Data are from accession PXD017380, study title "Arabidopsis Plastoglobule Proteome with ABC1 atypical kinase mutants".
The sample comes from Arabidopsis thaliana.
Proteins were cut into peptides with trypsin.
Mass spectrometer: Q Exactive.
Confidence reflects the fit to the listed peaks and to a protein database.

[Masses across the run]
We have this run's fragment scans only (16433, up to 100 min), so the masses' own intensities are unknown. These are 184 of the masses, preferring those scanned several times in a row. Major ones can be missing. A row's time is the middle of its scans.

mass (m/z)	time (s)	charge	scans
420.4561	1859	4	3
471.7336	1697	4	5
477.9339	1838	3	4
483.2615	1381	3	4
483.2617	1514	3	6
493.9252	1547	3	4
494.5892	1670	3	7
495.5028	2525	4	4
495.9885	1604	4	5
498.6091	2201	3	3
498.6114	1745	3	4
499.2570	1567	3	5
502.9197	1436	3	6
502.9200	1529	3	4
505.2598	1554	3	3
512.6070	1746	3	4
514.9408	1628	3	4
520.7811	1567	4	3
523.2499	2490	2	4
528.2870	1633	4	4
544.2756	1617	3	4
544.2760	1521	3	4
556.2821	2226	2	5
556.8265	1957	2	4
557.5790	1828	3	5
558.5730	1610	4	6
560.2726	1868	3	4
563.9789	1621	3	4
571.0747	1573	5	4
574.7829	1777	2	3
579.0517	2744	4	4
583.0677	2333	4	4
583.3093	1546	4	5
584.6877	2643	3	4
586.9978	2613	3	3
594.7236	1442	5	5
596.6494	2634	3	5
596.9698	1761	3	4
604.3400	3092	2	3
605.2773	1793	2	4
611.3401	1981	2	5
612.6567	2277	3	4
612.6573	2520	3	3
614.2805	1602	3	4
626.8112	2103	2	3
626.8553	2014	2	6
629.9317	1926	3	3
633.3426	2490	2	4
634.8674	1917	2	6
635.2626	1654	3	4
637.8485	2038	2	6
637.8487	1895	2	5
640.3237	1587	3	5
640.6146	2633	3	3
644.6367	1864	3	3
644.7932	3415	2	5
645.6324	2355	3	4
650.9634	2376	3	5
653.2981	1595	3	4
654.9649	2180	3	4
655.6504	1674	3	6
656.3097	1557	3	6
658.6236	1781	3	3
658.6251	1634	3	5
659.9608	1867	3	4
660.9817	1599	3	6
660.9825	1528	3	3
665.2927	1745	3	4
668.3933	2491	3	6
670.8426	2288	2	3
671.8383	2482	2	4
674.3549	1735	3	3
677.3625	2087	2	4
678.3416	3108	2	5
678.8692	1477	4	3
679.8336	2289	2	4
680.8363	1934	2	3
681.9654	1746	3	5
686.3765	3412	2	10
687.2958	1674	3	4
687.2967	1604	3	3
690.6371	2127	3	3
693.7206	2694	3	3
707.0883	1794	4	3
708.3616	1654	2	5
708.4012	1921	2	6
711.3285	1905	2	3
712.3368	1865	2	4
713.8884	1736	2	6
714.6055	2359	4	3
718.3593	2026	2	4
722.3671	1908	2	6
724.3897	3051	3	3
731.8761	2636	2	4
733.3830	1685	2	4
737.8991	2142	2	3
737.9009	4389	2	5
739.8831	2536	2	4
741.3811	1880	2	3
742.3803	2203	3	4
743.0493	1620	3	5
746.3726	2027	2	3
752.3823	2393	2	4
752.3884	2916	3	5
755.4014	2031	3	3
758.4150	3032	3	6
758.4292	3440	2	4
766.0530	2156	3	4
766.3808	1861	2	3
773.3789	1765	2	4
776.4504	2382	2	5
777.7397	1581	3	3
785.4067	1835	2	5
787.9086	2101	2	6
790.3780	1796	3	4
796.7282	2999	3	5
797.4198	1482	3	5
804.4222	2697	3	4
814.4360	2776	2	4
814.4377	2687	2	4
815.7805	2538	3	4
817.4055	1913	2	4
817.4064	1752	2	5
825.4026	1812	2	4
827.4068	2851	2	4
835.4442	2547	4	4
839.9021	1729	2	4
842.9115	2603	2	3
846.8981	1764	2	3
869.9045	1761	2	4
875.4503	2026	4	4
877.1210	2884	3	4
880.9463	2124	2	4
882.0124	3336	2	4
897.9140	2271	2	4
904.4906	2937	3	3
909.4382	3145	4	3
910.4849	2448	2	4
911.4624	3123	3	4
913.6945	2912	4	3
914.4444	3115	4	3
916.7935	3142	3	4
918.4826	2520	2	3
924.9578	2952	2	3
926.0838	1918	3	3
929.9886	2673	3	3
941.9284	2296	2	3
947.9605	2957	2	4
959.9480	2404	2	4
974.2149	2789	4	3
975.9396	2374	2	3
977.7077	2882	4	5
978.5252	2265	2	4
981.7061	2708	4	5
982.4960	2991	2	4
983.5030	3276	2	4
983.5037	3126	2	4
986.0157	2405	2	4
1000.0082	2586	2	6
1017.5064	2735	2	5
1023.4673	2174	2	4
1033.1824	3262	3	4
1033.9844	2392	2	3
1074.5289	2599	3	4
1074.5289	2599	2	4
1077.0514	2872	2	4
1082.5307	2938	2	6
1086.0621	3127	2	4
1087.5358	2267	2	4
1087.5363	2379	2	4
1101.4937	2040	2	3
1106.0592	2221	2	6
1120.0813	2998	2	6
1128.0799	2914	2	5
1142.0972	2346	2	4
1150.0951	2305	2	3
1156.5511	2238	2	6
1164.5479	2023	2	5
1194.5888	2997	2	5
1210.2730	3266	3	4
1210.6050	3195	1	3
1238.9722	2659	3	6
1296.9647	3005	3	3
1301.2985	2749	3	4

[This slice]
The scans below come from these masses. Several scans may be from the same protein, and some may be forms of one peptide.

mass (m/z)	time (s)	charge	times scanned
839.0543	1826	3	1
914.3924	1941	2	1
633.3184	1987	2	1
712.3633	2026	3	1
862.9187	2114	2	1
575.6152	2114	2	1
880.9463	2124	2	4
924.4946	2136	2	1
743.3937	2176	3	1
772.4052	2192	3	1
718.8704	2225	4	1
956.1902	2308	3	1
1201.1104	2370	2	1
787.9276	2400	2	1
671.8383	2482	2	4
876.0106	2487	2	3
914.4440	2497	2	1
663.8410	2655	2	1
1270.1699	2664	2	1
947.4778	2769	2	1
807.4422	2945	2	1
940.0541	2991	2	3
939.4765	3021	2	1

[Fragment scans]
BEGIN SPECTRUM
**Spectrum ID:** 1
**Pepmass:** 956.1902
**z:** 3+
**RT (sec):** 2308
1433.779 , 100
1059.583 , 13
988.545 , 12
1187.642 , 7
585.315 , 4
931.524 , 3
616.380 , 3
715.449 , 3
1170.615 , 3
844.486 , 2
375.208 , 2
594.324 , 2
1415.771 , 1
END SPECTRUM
Leading candidate: MLNLPGVVHTLVRTM(+15.99)QVSPELSGRSK selected as M+1
Estimated confidence: 0.30
Competing matches: none of these (confidence 0.70)
Identified fragments: {"y10": 1059.583, "y11": 1187.642, "y11++": 594.324, "y11-NH3": 1170.615, "y11-H2O++": 585.315, "b18-NH3++": 988.545}

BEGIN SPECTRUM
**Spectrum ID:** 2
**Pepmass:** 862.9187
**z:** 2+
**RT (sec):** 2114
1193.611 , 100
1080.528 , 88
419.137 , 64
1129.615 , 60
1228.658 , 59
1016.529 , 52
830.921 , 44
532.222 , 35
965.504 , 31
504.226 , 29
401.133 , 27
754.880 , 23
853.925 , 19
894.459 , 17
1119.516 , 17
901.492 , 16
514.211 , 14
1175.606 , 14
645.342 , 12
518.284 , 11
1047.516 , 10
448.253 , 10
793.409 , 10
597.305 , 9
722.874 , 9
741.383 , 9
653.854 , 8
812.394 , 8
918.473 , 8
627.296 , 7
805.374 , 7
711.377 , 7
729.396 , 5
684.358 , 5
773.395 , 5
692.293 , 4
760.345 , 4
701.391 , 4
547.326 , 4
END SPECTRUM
Leading candidate: TDSDIIDATM(+15.99)KELEK
Estimated confidence: 0.99
From: 15-cis-phytoene desaturase, chloroplastic/chromoplastic (PDS, Q07356)
Identified fragments: {"y4": 518.284, "y6": 793.409, "y7": 894.459, "y8": 965.504, "y9": 1080.528, "y10": 1193.611, "y10++": 597.305, "y11++": 653.854, "y12++": 711.377, "y13++": 754.880, "y14++": 812.394, "b4": 419.137, "b5": 532.222, "b7": 760.345, "y9-CH4SO": 1016.529, "y10-CH4SO": 1129.615, "y10-H2O": 1175.606, "y11-NH3++": 645.342, "b4-H2O": 401.133, "b5-H2O": 514.211, "b6-H2O": 627.296, "p-CH4SO++": 830.921, "p-H2O++": 853.925}

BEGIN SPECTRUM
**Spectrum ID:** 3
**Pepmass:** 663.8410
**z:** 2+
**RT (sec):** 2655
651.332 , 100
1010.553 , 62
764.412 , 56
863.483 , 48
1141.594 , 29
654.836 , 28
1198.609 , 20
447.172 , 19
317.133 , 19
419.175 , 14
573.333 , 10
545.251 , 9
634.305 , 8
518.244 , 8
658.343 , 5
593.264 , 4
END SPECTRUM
Leading candidate: QGMFVIPFMTR
Estimated confidence: 0.99
From: Photosystem II CP47 reaction center protein (psbB, P56777)
Identified fragments: {"y5": 651.332, "y6": 764.412, "y7": 863.483, "y8": 1010.553, "y9": 1141.594, "y10": 1198.609, "b3": 317.133, "y5-NH3": 634.305, "b4-NH3": 447.172, "b5-H2O": 545.251, "b6-H2O": 658.343, "p-H2O++": 654.836}

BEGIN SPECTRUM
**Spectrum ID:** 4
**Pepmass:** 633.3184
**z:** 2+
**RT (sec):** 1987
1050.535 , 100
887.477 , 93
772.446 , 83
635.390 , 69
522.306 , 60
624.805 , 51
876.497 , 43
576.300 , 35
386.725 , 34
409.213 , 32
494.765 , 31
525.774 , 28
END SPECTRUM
Leading candidate: NTYDHLLFSR
Estimated confidence: 0.99
From: 15-cis-phytoene desaturase, chloroplastic/chromoplastic (PDS, Q07356)
Identified fragments: {"y3": 409.213, "y4": 522.306, "y5": 635.390, "y6": 772.446, "y6++": 386.725, "y7": 887.477, "y8": 1050.535, "y8++": 525.774, "y9++": 576.300, "p-NH3++": 624.805}

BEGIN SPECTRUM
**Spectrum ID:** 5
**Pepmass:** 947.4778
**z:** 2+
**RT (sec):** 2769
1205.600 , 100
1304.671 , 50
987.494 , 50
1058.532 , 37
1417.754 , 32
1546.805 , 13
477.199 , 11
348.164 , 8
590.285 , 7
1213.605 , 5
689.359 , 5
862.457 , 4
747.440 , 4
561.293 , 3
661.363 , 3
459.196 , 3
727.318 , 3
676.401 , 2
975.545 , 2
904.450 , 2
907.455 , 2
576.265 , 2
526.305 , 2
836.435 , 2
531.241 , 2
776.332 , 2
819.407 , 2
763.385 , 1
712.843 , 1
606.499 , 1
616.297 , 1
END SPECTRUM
Leading candidate: SM(+15.99)LELVFAPAEEWISR
Estimated confidence: 0.90
From: 15-cis-phytoene desaturase, chloroplastic/chromoplastic (PDS, Q07356)
Identified fragments: {"y6": 819.407, "y8": 987.494, "y9": 1058.532, "y10": 1205.600, "y11": 1304.671, "y12": 1417.754, "y13": 1546.805, "b3": 348.164, "b4": 477.199, "b5": 590.285, "b6": 689.359, "b7": 836.435, "b8": 907.455, "b4-H2O": 459.196, "a6": 661.363}

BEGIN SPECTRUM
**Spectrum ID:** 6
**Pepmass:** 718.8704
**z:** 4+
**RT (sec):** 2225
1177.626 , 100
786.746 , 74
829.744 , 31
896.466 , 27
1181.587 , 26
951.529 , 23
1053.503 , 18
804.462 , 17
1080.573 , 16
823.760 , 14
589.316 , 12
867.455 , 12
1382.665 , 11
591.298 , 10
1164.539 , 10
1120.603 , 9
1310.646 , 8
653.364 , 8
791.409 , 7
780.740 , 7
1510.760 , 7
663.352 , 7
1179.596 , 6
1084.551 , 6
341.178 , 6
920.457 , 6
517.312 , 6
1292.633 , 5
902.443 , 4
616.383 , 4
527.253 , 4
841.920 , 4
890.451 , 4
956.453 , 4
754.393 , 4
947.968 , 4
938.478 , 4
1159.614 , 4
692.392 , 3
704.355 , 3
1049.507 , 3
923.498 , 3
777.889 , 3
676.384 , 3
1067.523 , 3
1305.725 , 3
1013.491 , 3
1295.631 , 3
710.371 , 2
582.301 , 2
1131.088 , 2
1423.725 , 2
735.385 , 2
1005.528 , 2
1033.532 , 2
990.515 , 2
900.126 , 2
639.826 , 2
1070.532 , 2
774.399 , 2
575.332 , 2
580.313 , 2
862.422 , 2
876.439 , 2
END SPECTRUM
Leading candidate: ANSIEPPRLPDDFDKPEFSTVTIQR
Estimated confidence: 0.99
From: Large ribosomal subunit protein bL9c (AT9943_LOCUS12757, A0A7G2EQ94)
Identified fragments: {"y4": 517.312, "y5": 616.383, "y7": 804.462, "y8": 951.529, "y9": 1080.573, "y10": 1177.626, "y10++": 589.316, "y11": 1305.725, "y11++": 653.364, "y14++": 841.920, "y16++": 947.968, "y19++": 1131.088, "y19+++": 754.393, "y20+++": 786.746, "y22+++": 867.455, "y23+++": 896.466, "b24+++": 900.126, "y10-H2O": 1159.614, "y10-H2O++": 580.313, "int(PPRLPD)": 676.384}

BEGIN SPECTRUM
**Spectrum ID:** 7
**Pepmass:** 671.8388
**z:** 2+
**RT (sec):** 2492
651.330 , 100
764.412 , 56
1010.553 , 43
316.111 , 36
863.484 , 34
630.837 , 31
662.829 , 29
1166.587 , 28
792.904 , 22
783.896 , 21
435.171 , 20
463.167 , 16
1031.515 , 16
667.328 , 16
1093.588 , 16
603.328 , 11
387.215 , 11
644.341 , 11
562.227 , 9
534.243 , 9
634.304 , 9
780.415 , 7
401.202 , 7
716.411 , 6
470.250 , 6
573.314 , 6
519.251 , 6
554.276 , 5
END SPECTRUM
Compared with scan 3, the neutral mass is about 16.00 Da heavier. Shared peaks include scan 3's y5, y6, y7 and y8.
Leading candidate: QGM(+15.99)FVIPFMTR
Estimated confidence: 0.99
From: Photosystem II CP47 reaction center protein (psbB, P56777)
Identified fragments: {"y4": 554.276, "y5": 651.330, "y6": 764.412, "y7": 863.484, "y8": 1010.553, "y5-NH3": 634.304, "y9-CH4SO": 1093.588, "b4-NH3": 463.167, "p-H2O++": 662.829}

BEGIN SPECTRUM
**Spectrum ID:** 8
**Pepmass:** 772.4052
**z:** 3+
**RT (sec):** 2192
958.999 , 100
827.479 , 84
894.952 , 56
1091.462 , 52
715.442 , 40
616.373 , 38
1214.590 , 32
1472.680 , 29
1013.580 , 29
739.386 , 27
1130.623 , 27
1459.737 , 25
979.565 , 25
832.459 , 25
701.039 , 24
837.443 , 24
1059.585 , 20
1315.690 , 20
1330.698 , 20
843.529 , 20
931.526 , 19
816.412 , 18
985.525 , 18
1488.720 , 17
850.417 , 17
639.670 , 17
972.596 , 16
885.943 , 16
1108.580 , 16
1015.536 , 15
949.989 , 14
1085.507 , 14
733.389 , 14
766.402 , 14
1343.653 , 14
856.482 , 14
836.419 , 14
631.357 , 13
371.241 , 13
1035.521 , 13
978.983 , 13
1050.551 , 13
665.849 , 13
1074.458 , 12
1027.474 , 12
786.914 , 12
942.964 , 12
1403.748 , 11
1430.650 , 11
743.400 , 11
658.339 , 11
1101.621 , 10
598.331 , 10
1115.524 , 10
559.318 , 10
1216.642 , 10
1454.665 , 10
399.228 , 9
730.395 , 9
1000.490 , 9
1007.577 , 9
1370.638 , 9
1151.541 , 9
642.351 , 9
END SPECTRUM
Leading candidate: VDAIKDTLENDEEKVGAEIVK
Estimated confidence: 0.99
From: Chaperonin 60 subunit beta 2, chloroplastic (CPN60B2, Q9LJE4)
Identified fragments: {"y6": 616.373, "y7": 715.442, "y8": 843.529, "y9": 972.596, "y10": 1101.621, "y11": 1216.642, "y12": 1330.698, "y12++": 665.849, "y13": 1459.737, "y14++": 786.914, "y15++": 837.443, "y16++": 894.952, "y17++": 958.999, "y18++": 1015.536, "y19+++": 701.039, "y20++": 1108.580, "y20+++": 739.386, "b4": 399.228, "b6": 642.351, "b7": 743.400, "b8": 856.482, "b9": 985.525, "b11": 1214.590, "b12": 1343.653, "b13": 1472.680, "b15++": 850.417, "b18++": 978.983, "b19++": 1035.521, "y16-H2O++": 885.943, "y17-H2O++": 949.989, "b13-H2O": 1454.665, "p-H2O+++": 766.402}

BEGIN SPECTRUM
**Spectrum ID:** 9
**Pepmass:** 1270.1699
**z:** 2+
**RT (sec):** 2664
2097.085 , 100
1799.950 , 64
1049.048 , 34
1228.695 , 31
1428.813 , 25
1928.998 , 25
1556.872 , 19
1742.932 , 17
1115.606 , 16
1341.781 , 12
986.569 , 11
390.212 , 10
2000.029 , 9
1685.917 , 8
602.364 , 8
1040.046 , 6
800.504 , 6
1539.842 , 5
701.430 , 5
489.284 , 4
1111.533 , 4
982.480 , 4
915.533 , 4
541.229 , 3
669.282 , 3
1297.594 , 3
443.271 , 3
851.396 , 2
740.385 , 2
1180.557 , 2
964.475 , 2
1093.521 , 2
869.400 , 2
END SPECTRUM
Leading candidate: LTVEPAEGGEQSILEADVVLVSAGR
Estimated confidence: 0.99
From: Dihydrolipoyl dehydrogenase 1, mitochondrial (LPD1, Q9M5K3)
Identified fragments: {"y4": 390.212, "y5": 489.284, "y6": 602.364, "y7": 701.430, "y8": 800.504, "y9": 915.533, "y10": 986.569, "y11": 1115.606, "y12": 1228.695, "y13": 1341.781, "y14": 1428.813, "y15": 1556.872, "y16": 1685.917, "y17": 1742.932, "y18": 1799.950, "y19": 1928.998, "y20": 2000.029, "y21": 2097.085, "y21++": 1049.048, "b7": 740.385, "b11": 1111.533, "y15-NH3": 1539.842, "y21-H2O++": 1040.046, "b11-H2O": 1093.521, "b12-H2O": 1180.557, "int(PAEGGE)": 541.229}

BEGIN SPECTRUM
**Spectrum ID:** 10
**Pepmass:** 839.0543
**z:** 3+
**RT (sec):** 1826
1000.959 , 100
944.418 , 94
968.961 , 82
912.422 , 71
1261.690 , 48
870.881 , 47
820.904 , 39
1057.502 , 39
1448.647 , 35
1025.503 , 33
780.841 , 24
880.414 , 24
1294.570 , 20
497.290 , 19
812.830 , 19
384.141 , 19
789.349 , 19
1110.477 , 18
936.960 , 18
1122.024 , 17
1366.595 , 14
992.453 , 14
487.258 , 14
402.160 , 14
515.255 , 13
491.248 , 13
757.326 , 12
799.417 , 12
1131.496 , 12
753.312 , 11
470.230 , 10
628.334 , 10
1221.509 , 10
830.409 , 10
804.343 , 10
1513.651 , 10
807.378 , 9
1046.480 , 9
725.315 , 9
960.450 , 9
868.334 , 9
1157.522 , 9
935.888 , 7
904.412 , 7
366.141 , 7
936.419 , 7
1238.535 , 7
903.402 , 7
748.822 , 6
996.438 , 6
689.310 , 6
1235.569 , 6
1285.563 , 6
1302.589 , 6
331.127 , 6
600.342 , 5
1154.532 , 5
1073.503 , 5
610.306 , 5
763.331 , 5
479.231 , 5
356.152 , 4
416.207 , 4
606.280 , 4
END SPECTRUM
Leading candidate: AGGSEILFVQM(+15.99)QQNKDM(+15.99)DEQSK
Estimated confidence: 0.99
From: Lycopene epsilon cyclase, chloroplastic (LUT2, Q38932)
Identified fragments: {"y4": 491.248, "y5": 606.280, "y6": 753.312, "y7": 868.334, "y8": 996.438, "y9": 1110.477, "y10": 1238.535, "y11": 1366.595, "y12++": 757.326, "y14++": 870.881, "y15++": 944.418, "y16++": 1000.959, "y17++": 1057.502, "y18++": 1122.024, "b5": 402.160, "b7": 628.334, "y6-CH4SO": 689.310, "y7-CH4SO": 804.343, "y9-CH4SO": 1046.480, "y10-NH3": 1221.509, "y11-CH4SO": 1302.589, "y12-CH4SO++": 725.315, "y13-NH3++": 812.830, "y15-CH4SO++": 912.422, "y16-CH4SO++": 968.961, "y16-NH3++": 992.453, "y17-CH4SO++": 1025.503, "a7": 600.342, "int(GGSE)": 331.127}

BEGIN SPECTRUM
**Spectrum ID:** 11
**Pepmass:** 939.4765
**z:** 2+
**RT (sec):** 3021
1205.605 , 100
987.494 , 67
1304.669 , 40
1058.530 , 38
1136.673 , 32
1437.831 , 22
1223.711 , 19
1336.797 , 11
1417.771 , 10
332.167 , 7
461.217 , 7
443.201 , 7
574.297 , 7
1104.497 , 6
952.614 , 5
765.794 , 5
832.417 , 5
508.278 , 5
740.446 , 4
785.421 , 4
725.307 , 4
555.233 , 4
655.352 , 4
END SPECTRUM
Relative to scan 5, this peptide measures about 16.00 Da lighter. Shared peaks include scan 5's y8, y9, y10, y11 and y12. Moved by the same mass: scan 5's b3 to 332.167.
Leading candidate: SMLELVFAPAEEWISR
Estimated confidence: 0.90
From: 15-cis-phytoene desaturase, chloroplastic/chromoplastic (PDS, Q07356)
Identified fragments: {"y8": 987.494, "y9": 1058.530, "y10": 1205.605, "y11": 1304.669, "y12": 1417.771, "b3": 332.167, "b4": 461.217, "b5": 574.297, "b4-H2O": 443.201, "b6-H2O": 655.352}

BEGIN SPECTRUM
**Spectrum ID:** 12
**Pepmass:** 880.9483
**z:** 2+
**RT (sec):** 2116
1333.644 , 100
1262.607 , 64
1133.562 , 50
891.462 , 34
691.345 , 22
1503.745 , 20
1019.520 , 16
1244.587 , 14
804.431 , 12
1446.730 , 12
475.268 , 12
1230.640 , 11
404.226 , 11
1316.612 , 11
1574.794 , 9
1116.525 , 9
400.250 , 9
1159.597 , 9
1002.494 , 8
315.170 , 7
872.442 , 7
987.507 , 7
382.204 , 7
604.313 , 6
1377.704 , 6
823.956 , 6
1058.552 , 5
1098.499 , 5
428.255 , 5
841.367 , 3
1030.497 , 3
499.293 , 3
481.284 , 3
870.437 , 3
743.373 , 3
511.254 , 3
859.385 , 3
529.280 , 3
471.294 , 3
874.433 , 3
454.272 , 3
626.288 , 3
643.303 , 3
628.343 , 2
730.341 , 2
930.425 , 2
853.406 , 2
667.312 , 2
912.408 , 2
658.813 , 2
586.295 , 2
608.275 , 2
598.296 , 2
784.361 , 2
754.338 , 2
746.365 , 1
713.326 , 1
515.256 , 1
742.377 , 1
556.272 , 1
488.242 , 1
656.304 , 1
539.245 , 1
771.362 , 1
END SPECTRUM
Leading candidate: VSAGLAENQSLSEAWAK
Estimated confidence: 0.99
From: Photosystem II CP47 reaction center protein (psbB, P56777)
Identified fragments: {"y3": 404.226, "y4": 475.268, "y5": 604.313, "y6": 691.345, "y7": 804.431, "y8": 891.462, "y9": 1019.520, "y10": 1133.562, "y11": 1262.607, "y12": 1333.644, "y13": 1446.730, "y14": 1503.745, "y15": 1574.794, "b4": 315.170, "b5": 428.255, "b6": 499.293, "b7": 628.343, "b8": 742.377, "b9": 870.437, "y5-H2O": 586.295, "y8-NH3": 874.433, "y9-NH3": 1002.494, "y10-NH3": 1116.525, "y11-H2O": 1244.587, "y12-NH3": 1316.612, "y12-NH3++": 658.813, "y14-H2O++": 743.373, "b6-H2O": 481.284, "b9-NH3": 853.406, "a6": 471.294, "p-NH3++": 872.442}

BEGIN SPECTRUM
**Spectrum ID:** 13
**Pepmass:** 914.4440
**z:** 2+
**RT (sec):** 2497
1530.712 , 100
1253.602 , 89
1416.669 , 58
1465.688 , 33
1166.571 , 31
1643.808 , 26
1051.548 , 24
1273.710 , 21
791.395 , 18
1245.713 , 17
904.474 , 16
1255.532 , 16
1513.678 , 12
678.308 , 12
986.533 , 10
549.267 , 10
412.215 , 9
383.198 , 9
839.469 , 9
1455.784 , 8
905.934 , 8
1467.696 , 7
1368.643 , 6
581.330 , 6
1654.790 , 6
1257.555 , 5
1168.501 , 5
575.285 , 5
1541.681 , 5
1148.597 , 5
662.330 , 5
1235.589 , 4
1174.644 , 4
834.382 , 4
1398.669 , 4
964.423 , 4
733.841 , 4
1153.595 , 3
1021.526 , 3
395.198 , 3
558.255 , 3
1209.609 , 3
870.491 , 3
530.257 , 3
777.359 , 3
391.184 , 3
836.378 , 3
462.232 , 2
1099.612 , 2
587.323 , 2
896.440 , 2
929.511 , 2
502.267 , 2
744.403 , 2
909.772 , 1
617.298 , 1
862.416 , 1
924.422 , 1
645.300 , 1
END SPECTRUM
Leading candidate: SPINYSDFLLESASER
Estimated confidence: 0.99
From: Cysteine--tRNA ligase, chloroplastic/mitochondrial (SYCO, F4IPY2)
Identified fragments: {"y4": 462.232, "y5": 549.267, "y6": 678.308, "y7": 791.395, "y8": 904.474, "y9": 1051.548, "y10": 1166.571, "y11": 1253.602, "y12": 1416.669, "y13": 1530.712, "y14": 1643.808, "b4": 412.215, "b5": 575.285, "b8": 924.422, "y11-H2O": 1235.589, "y12-H2O": 1398.669, "y13-NH3": 1513.678, "y15-NH3++": 862.416, "b4-NH3": 395.198, "b5-NH3": 558.255, "b6-NH3": 645.300, "p-NH3++": 905.934}

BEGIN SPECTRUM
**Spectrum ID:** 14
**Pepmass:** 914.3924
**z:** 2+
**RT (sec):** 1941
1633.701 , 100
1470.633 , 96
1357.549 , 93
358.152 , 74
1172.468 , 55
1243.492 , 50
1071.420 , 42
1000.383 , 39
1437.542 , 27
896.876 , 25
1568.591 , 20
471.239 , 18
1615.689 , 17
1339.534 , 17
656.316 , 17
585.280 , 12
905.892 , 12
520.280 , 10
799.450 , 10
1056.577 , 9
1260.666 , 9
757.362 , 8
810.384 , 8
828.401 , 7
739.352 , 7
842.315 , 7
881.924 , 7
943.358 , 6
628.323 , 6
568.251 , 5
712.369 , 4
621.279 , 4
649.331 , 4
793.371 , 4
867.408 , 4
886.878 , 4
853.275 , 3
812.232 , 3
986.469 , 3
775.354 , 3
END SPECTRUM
Leading candidate: none found

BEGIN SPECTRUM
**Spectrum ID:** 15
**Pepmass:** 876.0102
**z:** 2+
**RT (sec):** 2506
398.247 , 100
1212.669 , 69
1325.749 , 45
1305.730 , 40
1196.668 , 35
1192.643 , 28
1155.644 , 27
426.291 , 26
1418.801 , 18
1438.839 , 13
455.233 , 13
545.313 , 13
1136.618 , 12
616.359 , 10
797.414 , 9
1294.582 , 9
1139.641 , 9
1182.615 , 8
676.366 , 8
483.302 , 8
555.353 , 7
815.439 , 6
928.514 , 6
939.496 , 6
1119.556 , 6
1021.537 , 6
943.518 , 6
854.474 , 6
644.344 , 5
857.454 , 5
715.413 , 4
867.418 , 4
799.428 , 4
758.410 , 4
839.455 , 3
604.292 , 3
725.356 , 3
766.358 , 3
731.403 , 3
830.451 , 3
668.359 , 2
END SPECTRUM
Leading candidate: no confident match

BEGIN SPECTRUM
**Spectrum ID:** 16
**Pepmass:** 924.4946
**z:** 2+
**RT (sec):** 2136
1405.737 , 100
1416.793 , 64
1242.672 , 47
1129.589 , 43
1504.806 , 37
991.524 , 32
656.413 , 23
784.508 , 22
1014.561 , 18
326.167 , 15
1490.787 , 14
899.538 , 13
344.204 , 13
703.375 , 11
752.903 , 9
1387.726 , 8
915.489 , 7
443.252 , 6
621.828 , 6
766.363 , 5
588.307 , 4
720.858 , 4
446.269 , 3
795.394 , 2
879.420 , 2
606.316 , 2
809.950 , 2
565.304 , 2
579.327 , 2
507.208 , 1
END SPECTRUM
Leading candidate: ETIVYLDDDKPITIGR
Estimated confidence: 0.99
From: Lycopene epsilon cyclase, chloroplastic (LUT2, Q38932)
Identified fragments: {"y4": 446.269, "y6": 656.413, "y7": 784.508, "y8": 899.538, "y9": 1014.561, "y10": 1129.589, "y10++": 565.304, "y11": 1242.672, "y12": 1405.737, "y12++": 703.375, "y13": 1504.806, "y13++": 752.903, "b4": 443.252, "b5": 606.316, "y12-H2O": 1387.726, "b5-H2O": 588.307, "p-H2O++": 915.489, "int(YLDD)": 507.208}

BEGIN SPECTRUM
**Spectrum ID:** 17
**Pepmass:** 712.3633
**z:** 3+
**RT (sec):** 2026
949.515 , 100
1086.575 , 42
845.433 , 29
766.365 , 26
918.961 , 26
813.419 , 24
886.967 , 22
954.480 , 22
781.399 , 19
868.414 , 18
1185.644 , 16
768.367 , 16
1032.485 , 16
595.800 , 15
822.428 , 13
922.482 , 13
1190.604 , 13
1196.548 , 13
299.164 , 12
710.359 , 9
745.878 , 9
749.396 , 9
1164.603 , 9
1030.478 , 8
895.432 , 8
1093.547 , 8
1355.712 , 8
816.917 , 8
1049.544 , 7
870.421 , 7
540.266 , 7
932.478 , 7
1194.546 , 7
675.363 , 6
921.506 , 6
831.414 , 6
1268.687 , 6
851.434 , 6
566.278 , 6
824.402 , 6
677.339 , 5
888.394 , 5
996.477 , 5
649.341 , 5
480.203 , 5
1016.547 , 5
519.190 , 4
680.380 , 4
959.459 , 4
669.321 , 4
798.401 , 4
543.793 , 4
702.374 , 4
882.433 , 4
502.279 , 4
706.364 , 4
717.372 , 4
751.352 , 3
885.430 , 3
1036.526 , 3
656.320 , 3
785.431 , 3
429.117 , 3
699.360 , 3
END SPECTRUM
Leading candidate: NLAFGAAASM(+15.99)VHPATGYSVVR
Estimated confidence: 0.99
From: Lycopene epsilon cyclase, chloroplastic (LUT2, Q38932)
Identified fragments: {"y6": 680.380, "y9": 949.515, "y10": 1086.575, "y10++": 543.793, "y11": 1185.644, "y13++": 710.359, "y14++": 745.878, "y15++": 781.399, "y16++": 816.917, "y17++": 845.433, "y18++": 918.961, "y19++": 954.480, "y12-CH4SO": 1268.687, "y13-CH4SO": 1355.712, "y15-CH4SO++": 749.396, "y18-CH4SO++": 886.967, "y19-CH4SO++": 922.482, "b11-NH3": 1032.485, "b14-NH3++": 669.321, "p-H2O+++": 706.364}

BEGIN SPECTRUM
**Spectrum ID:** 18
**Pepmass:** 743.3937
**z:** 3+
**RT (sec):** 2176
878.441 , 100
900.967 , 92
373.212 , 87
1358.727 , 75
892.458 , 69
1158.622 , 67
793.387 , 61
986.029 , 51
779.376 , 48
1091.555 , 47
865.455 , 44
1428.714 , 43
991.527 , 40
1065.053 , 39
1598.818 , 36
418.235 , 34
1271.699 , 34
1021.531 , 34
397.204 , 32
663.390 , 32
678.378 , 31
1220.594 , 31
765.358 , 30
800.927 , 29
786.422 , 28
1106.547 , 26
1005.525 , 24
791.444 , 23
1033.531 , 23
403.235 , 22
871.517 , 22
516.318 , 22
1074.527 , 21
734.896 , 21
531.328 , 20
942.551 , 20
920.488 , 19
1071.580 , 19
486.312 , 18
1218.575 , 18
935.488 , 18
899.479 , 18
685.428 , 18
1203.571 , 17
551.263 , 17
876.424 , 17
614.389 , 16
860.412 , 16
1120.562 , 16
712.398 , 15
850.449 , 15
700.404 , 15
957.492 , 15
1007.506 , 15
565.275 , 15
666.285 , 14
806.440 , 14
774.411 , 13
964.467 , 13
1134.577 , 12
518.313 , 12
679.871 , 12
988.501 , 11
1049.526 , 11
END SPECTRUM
Relative to scan 12, this peptide measures about 467.28 Da heavier. Shifted by that mass: that scan's y3 to 871.517 (y7 here), y4 to 942.551 (y8 here), y5 to 1071.580 (y9 here), y6 to 1158.622 (y10 here), y7 to 1271.699 (y11 here).
Leading candidate: VSAGLAENQSLSEAWAKIPEK
Estimated confidence: 0.99
From: Photosystem II CP47 reaction center protein (psbB, P56777)
Identified fragments: {"y3": 373.212, "y5": 614.389, "y6": 685.428, "y7": 871.517, "y8": 942.551, "y9": 1071.580, "y10": 1158.622, "y11": 1271.699, "y12": 1358.727, "y12++": 679.871, "y14++": 800.927, "y15++": 865.455, "y16++": 900.967, "y17++": 957.492, "y18++": 986.029, "y19++": 1021.531, "y20++": 1065.053, "y13-H2O++": 734.896, "y16-NH3++": 892.458}

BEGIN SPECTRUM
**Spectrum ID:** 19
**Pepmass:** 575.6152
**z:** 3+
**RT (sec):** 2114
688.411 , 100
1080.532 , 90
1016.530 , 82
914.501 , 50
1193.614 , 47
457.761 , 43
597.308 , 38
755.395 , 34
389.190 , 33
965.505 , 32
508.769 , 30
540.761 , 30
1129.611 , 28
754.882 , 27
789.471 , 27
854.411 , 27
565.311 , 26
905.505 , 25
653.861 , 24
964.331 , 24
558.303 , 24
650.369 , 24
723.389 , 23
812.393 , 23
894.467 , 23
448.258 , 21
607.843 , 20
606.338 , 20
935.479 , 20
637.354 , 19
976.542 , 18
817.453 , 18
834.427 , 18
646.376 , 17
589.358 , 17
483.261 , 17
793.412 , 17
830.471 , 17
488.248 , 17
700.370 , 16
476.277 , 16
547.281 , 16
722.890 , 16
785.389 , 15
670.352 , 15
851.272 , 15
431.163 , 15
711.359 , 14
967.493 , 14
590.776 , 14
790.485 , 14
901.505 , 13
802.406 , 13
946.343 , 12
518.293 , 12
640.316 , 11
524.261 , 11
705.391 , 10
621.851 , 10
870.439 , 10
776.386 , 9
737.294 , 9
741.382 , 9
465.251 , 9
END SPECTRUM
The same neutral mass as scan 2, in a different charge state and at about the same time. The peaks in common include that scan's y7, y8, y9, y10, y10++, y11++, y13++ and y14++.
Leading candidate: TDSDIIDATM(+15.99)KELEK
Estimated confidence: 0.99
From: 15-cis-phytoene desaturase, chloroplastic/chromoplastic (PDS, Q07356)
Identified fragments: {"y5": 646.376, "y6": 793.412, "y7": 894.467, "y8": 965.505, "y8++": 483.261, "y9": 1080.532, "y9++": 540.761, "y10": 1193.614, "y10++": 597.308, "y11++": 653.861, "y12++": 711.359, "y13++": 754.882, "y14++": 812.393, "y6-NH3": 776.386, "y7-CH4SO": 830.471, "y8-CH4SO": 901.505, "y9-CH4SO": 1016.530, "y9-CH4SO++": 508.769, "y10-CH4SO": 1129.611, "y10-CH4SO++": 565.311, "y11-CH4SO++": 621.851}

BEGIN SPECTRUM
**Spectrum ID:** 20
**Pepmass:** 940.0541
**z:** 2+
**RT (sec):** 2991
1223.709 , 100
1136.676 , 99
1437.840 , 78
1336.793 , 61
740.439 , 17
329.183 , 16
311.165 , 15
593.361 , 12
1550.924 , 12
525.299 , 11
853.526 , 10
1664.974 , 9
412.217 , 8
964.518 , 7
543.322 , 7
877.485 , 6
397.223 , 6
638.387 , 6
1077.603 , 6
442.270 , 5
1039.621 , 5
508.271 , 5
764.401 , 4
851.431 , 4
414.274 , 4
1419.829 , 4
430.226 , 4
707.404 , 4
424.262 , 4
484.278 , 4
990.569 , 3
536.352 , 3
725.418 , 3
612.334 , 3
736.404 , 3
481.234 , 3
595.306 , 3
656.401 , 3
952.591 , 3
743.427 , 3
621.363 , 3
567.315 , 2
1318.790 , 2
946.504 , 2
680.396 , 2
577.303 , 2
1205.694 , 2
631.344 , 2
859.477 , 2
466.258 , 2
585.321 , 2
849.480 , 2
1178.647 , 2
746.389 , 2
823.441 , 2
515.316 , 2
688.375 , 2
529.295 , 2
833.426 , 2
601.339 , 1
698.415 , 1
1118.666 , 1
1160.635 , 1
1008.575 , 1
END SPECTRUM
Leading candidate: ITNLTLSPSVIFGYLLK
Estimated confidence: 0.99
From: Photosystem II CP43 reaction center protein (psbC, P56778)
Identified fragments: {"y4": 536.352, "y5": 593.361, "y6": 740.439, "y7": 853.526, "y8": 952.591, "y9": 1039.621, "y10": 1136.676, "y11": 1223.709, "y12": 1336.793, "y13": 1437.840, "y14": 1550.924, "y15": 1664.974, "b3": 329.183, "b4": 442.270, "b5": 543.322, "b6": 656.401, "b7": 743.427, "y10-H2O": 1118.666, "y11-H2O": 1205.694, "y12-H2O": 1318.790, "y13-H2O": 1419.829, "b4-H2O": 424.262, "b5-H2O": 525.299, "b6-H2O": 638.387, "b7-H2O": 725.418, "b10-H2O": 1008.575, "a4": 414.274, "int(PSVIFG)": 601.339}

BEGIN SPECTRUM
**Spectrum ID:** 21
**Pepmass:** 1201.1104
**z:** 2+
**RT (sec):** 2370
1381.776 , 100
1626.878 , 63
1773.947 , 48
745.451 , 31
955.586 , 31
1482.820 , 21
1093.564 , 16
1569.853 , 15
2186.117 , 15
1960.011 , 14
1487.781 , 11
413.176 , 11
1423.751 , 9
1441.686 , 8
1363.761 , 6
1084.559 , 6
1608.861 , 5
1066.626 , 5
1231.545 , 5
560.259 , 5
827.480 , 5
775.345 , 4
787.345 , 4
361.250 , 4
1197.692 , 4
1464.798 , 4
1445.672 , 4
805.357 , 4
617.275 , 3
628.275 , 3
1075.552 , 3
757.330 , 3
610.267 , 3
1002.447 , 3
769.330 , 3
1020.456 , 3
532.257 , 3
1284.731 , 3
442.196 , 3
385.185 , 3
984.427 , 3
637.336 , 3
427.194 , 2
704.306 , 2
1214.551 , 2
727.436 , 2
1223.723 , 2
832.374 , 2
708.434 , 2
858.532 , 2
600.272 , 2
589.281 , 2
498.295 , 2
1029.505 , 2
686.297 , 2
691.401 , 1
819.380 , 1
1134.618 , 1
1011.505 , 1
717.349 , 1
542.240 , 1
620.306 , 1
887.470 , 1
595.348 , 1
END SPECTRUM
Leading candidate: SQPEWFGSTPSNQPLPSTVLTK
Estimated confidence: 0.99
From: Large ribosomal subunit protein bL9c (AT9943_LOCUS12757, A0A7G2EQ94)
Identified fragments: {"y3": 361.250, "y7": 745.451, "y8": 858.532, "y9": 955.586, "y11": 1197.692, "y12": 1284.731, "y13": 1381.776, "y13++": 691.401, "y14": 1482.820, "y15": 1569.853, "y16": 1626.878, "y17": 1773.947, "y17++": 887.470, "y18": 1960.011, "y20": 2186.117, "y20++": 1093.564, "b4": 442.196, "b5": 628.275, "b6": 775.345, "b7": 832.374, "b9": 1020.456, "y7-H2O": 727.436, "y10-NH3": 1066.626, "y13-H2O": 1363.761, "y14-H2O": 1464.798, "y16-H2O": 1608.861, "y20-H2O++": 1084.559, "b5-H2O": 610.267, "b6-H2O": 757.330, "b9-H2O": 1002.447, "int(PSNQ)": 427.194, "int(PSTVL)": 498.295, "int(PLPSTV)": 595.348, "int(PEWFG)": 617.275, "int(PSNQPL)": 637.336, "int(PEWFGS)": 704.306}

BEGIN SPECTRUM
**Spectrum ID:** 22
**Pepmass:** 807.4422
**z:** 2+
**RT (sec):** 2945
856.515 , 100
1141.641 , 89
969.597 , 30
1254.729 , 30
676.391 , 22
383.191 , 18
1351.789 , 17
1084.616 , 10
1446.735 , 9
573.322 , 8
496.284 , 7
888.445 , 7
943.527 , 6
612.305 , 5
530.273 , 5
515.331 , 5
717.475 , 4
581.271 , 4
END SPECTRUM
Leading candidate: DFPLGDLPMIQVLR
Estimated confidence: 0.99
From: Imidazole glycerol phosphate synthase hisHF, chloroplastic (HISN4, Q9SZ30)
Identified fragments: {"y4": 515.331, "y7": 856.515, "y8": 969.597, "y9": 1084.616, "y10": 1141.641, "y11": 1254.729, "y12": 1351.789, "y12++": 676.391, "int(PLGD)": 383.191}

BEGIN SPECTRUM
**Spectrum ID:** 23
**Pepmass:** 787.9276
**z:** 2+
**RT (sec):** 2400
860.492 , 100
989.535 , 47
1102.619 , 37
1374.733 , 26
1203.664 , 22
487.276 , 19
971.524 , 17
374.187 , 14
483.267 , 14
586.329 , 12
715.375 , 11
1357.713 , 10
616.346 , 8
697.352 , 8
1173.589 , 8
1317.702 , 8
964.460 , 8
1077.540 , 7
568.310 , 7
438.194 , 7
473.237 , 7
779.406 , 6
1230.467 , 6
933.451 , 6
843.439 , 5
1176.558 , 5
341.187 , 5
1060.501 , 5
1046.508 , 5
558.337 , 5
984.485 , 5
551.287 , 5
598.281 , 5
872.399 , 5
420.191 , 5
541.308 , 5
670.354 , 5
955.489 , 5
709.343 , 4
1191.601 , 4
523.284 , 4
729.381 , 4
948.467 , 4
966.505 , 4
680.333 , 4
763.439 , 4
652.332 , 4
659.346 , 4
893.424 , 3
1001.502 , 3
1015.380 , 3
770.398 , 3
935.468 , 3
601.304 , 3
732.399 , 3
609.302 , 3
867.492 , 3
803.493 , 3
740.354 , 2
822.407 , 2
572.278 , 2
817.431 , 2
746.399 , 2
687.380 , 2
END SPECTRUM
Leading candidate: SLGNTLEPFELVQK
Estimated confidence: 0.99
From: Methionine--tRNA ligase, chloroplastic/mitochondrial (OVA1, Q9M2T9)
Identified fragments: {"y6": 763.439, "y7": 860.492, "y8": 989.535, "y9": 1102.619, "y10": 1203.664, "y11": 1317.702, "y12": 1374.733, "b5": 473.237, "y8-H2O": 971.524, "y12-NH3": 1357.713, "b6-H2O": 568.310, "b7-H2O": 697.352, "int(PFELV)": 586.329}

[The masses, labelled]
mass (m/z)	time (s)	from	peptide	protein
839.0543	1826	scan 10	AGGSEILFVQM(+15.99)QQNKDM(+15.99)DEQSK	LUT2
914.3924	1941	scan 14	unlabelled	-
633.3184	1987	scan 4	NTYDHLLFSR	PDS
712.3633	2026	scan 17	NLAFGAAASM(+15.99)VHPATGYSVVR	LUT2
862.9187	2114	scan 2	TDSDIIDATM(+15.99)KELEK	PDS
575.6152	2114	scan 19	TDSDIIDATM(+15.99)KELEK	PDS
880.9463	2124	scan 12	VSAGLAENQSLSEAWAK	psbB
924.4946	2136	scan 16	ETIVYLDDDKPITIGR	LUT2
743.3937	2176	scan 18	VSAGLAENQSLSEAWAKIPEK	psbB
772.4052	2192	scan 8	VDAIKDTLENDEEKVGAEIVK	CPN60B2
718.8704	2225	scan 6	ANSIEPPRLPDDFDKPEFSTVTIQR	Large ribosomal subunit protein bL9c (A0A7G2EQ94)
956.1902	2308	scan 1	MLNLPGVVHTLVRTM(+15.99)QVSPELSGRSK selected as M+1 (only a guess)	-
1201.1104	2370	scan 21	SQPEWFGSTPSNQPLPSTVLTK	Large ribosomal subunit protein bL9c (A0A7G2EQ94)
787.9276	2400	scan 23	SLGNTLEPFELVQK	OVA1
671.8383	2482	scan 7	QGM(+15.99)FVIPFMTR	psbB
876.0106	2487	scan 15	unlabelled	-
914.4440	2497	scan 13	SPINYSDFLLESASER	SYCO
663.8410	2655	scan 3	QGMFVIPFMTR	psbB
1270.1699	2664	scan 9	LTVEPAEGGEQSILEADVVLVSAGR	LPD1
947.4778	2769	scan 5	SM(+15.99)LELVFAPAEEWISR	PDS
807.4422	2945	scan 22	DFPLGDLPMIQVLR	HISN4
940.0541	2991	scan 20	ITNLTLSPSVIFGYLLK	psbC
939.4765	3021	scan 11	SMLELVFAPAEEWISR	PDS

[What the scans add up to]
- Scans 2, 4, 5, 11 and 19: 3 peptides of 15-cis-phytoene desaturase, chloroplastic/chromoplastic (PDS, Q07356). These scans cover residues 404-413 and 436-466 of its 566 residues.
- Scans 3, 7, 12 and 18: 3 peptides of Photosystem II CP47 reaction center protein (psbB, P56777). These scans cover residues 58-68 and 288-308 of its 508 residues.
- Scans 6 and 21: 2 peptides of Large ribosomal subunit protein bL9c (AT9943_LOCUS12757, A0A7G2EQ94). These scans cover residues 517-541 and 737-758 of its 1021 residues.
- Scans 10, 16 and 17: 3 peptides of Lycopene epsilon cyclase, chloroplastic (LUT2, Q38932). These scans cover residues 73-94, 169-184 and 374-394 of its 524 residues.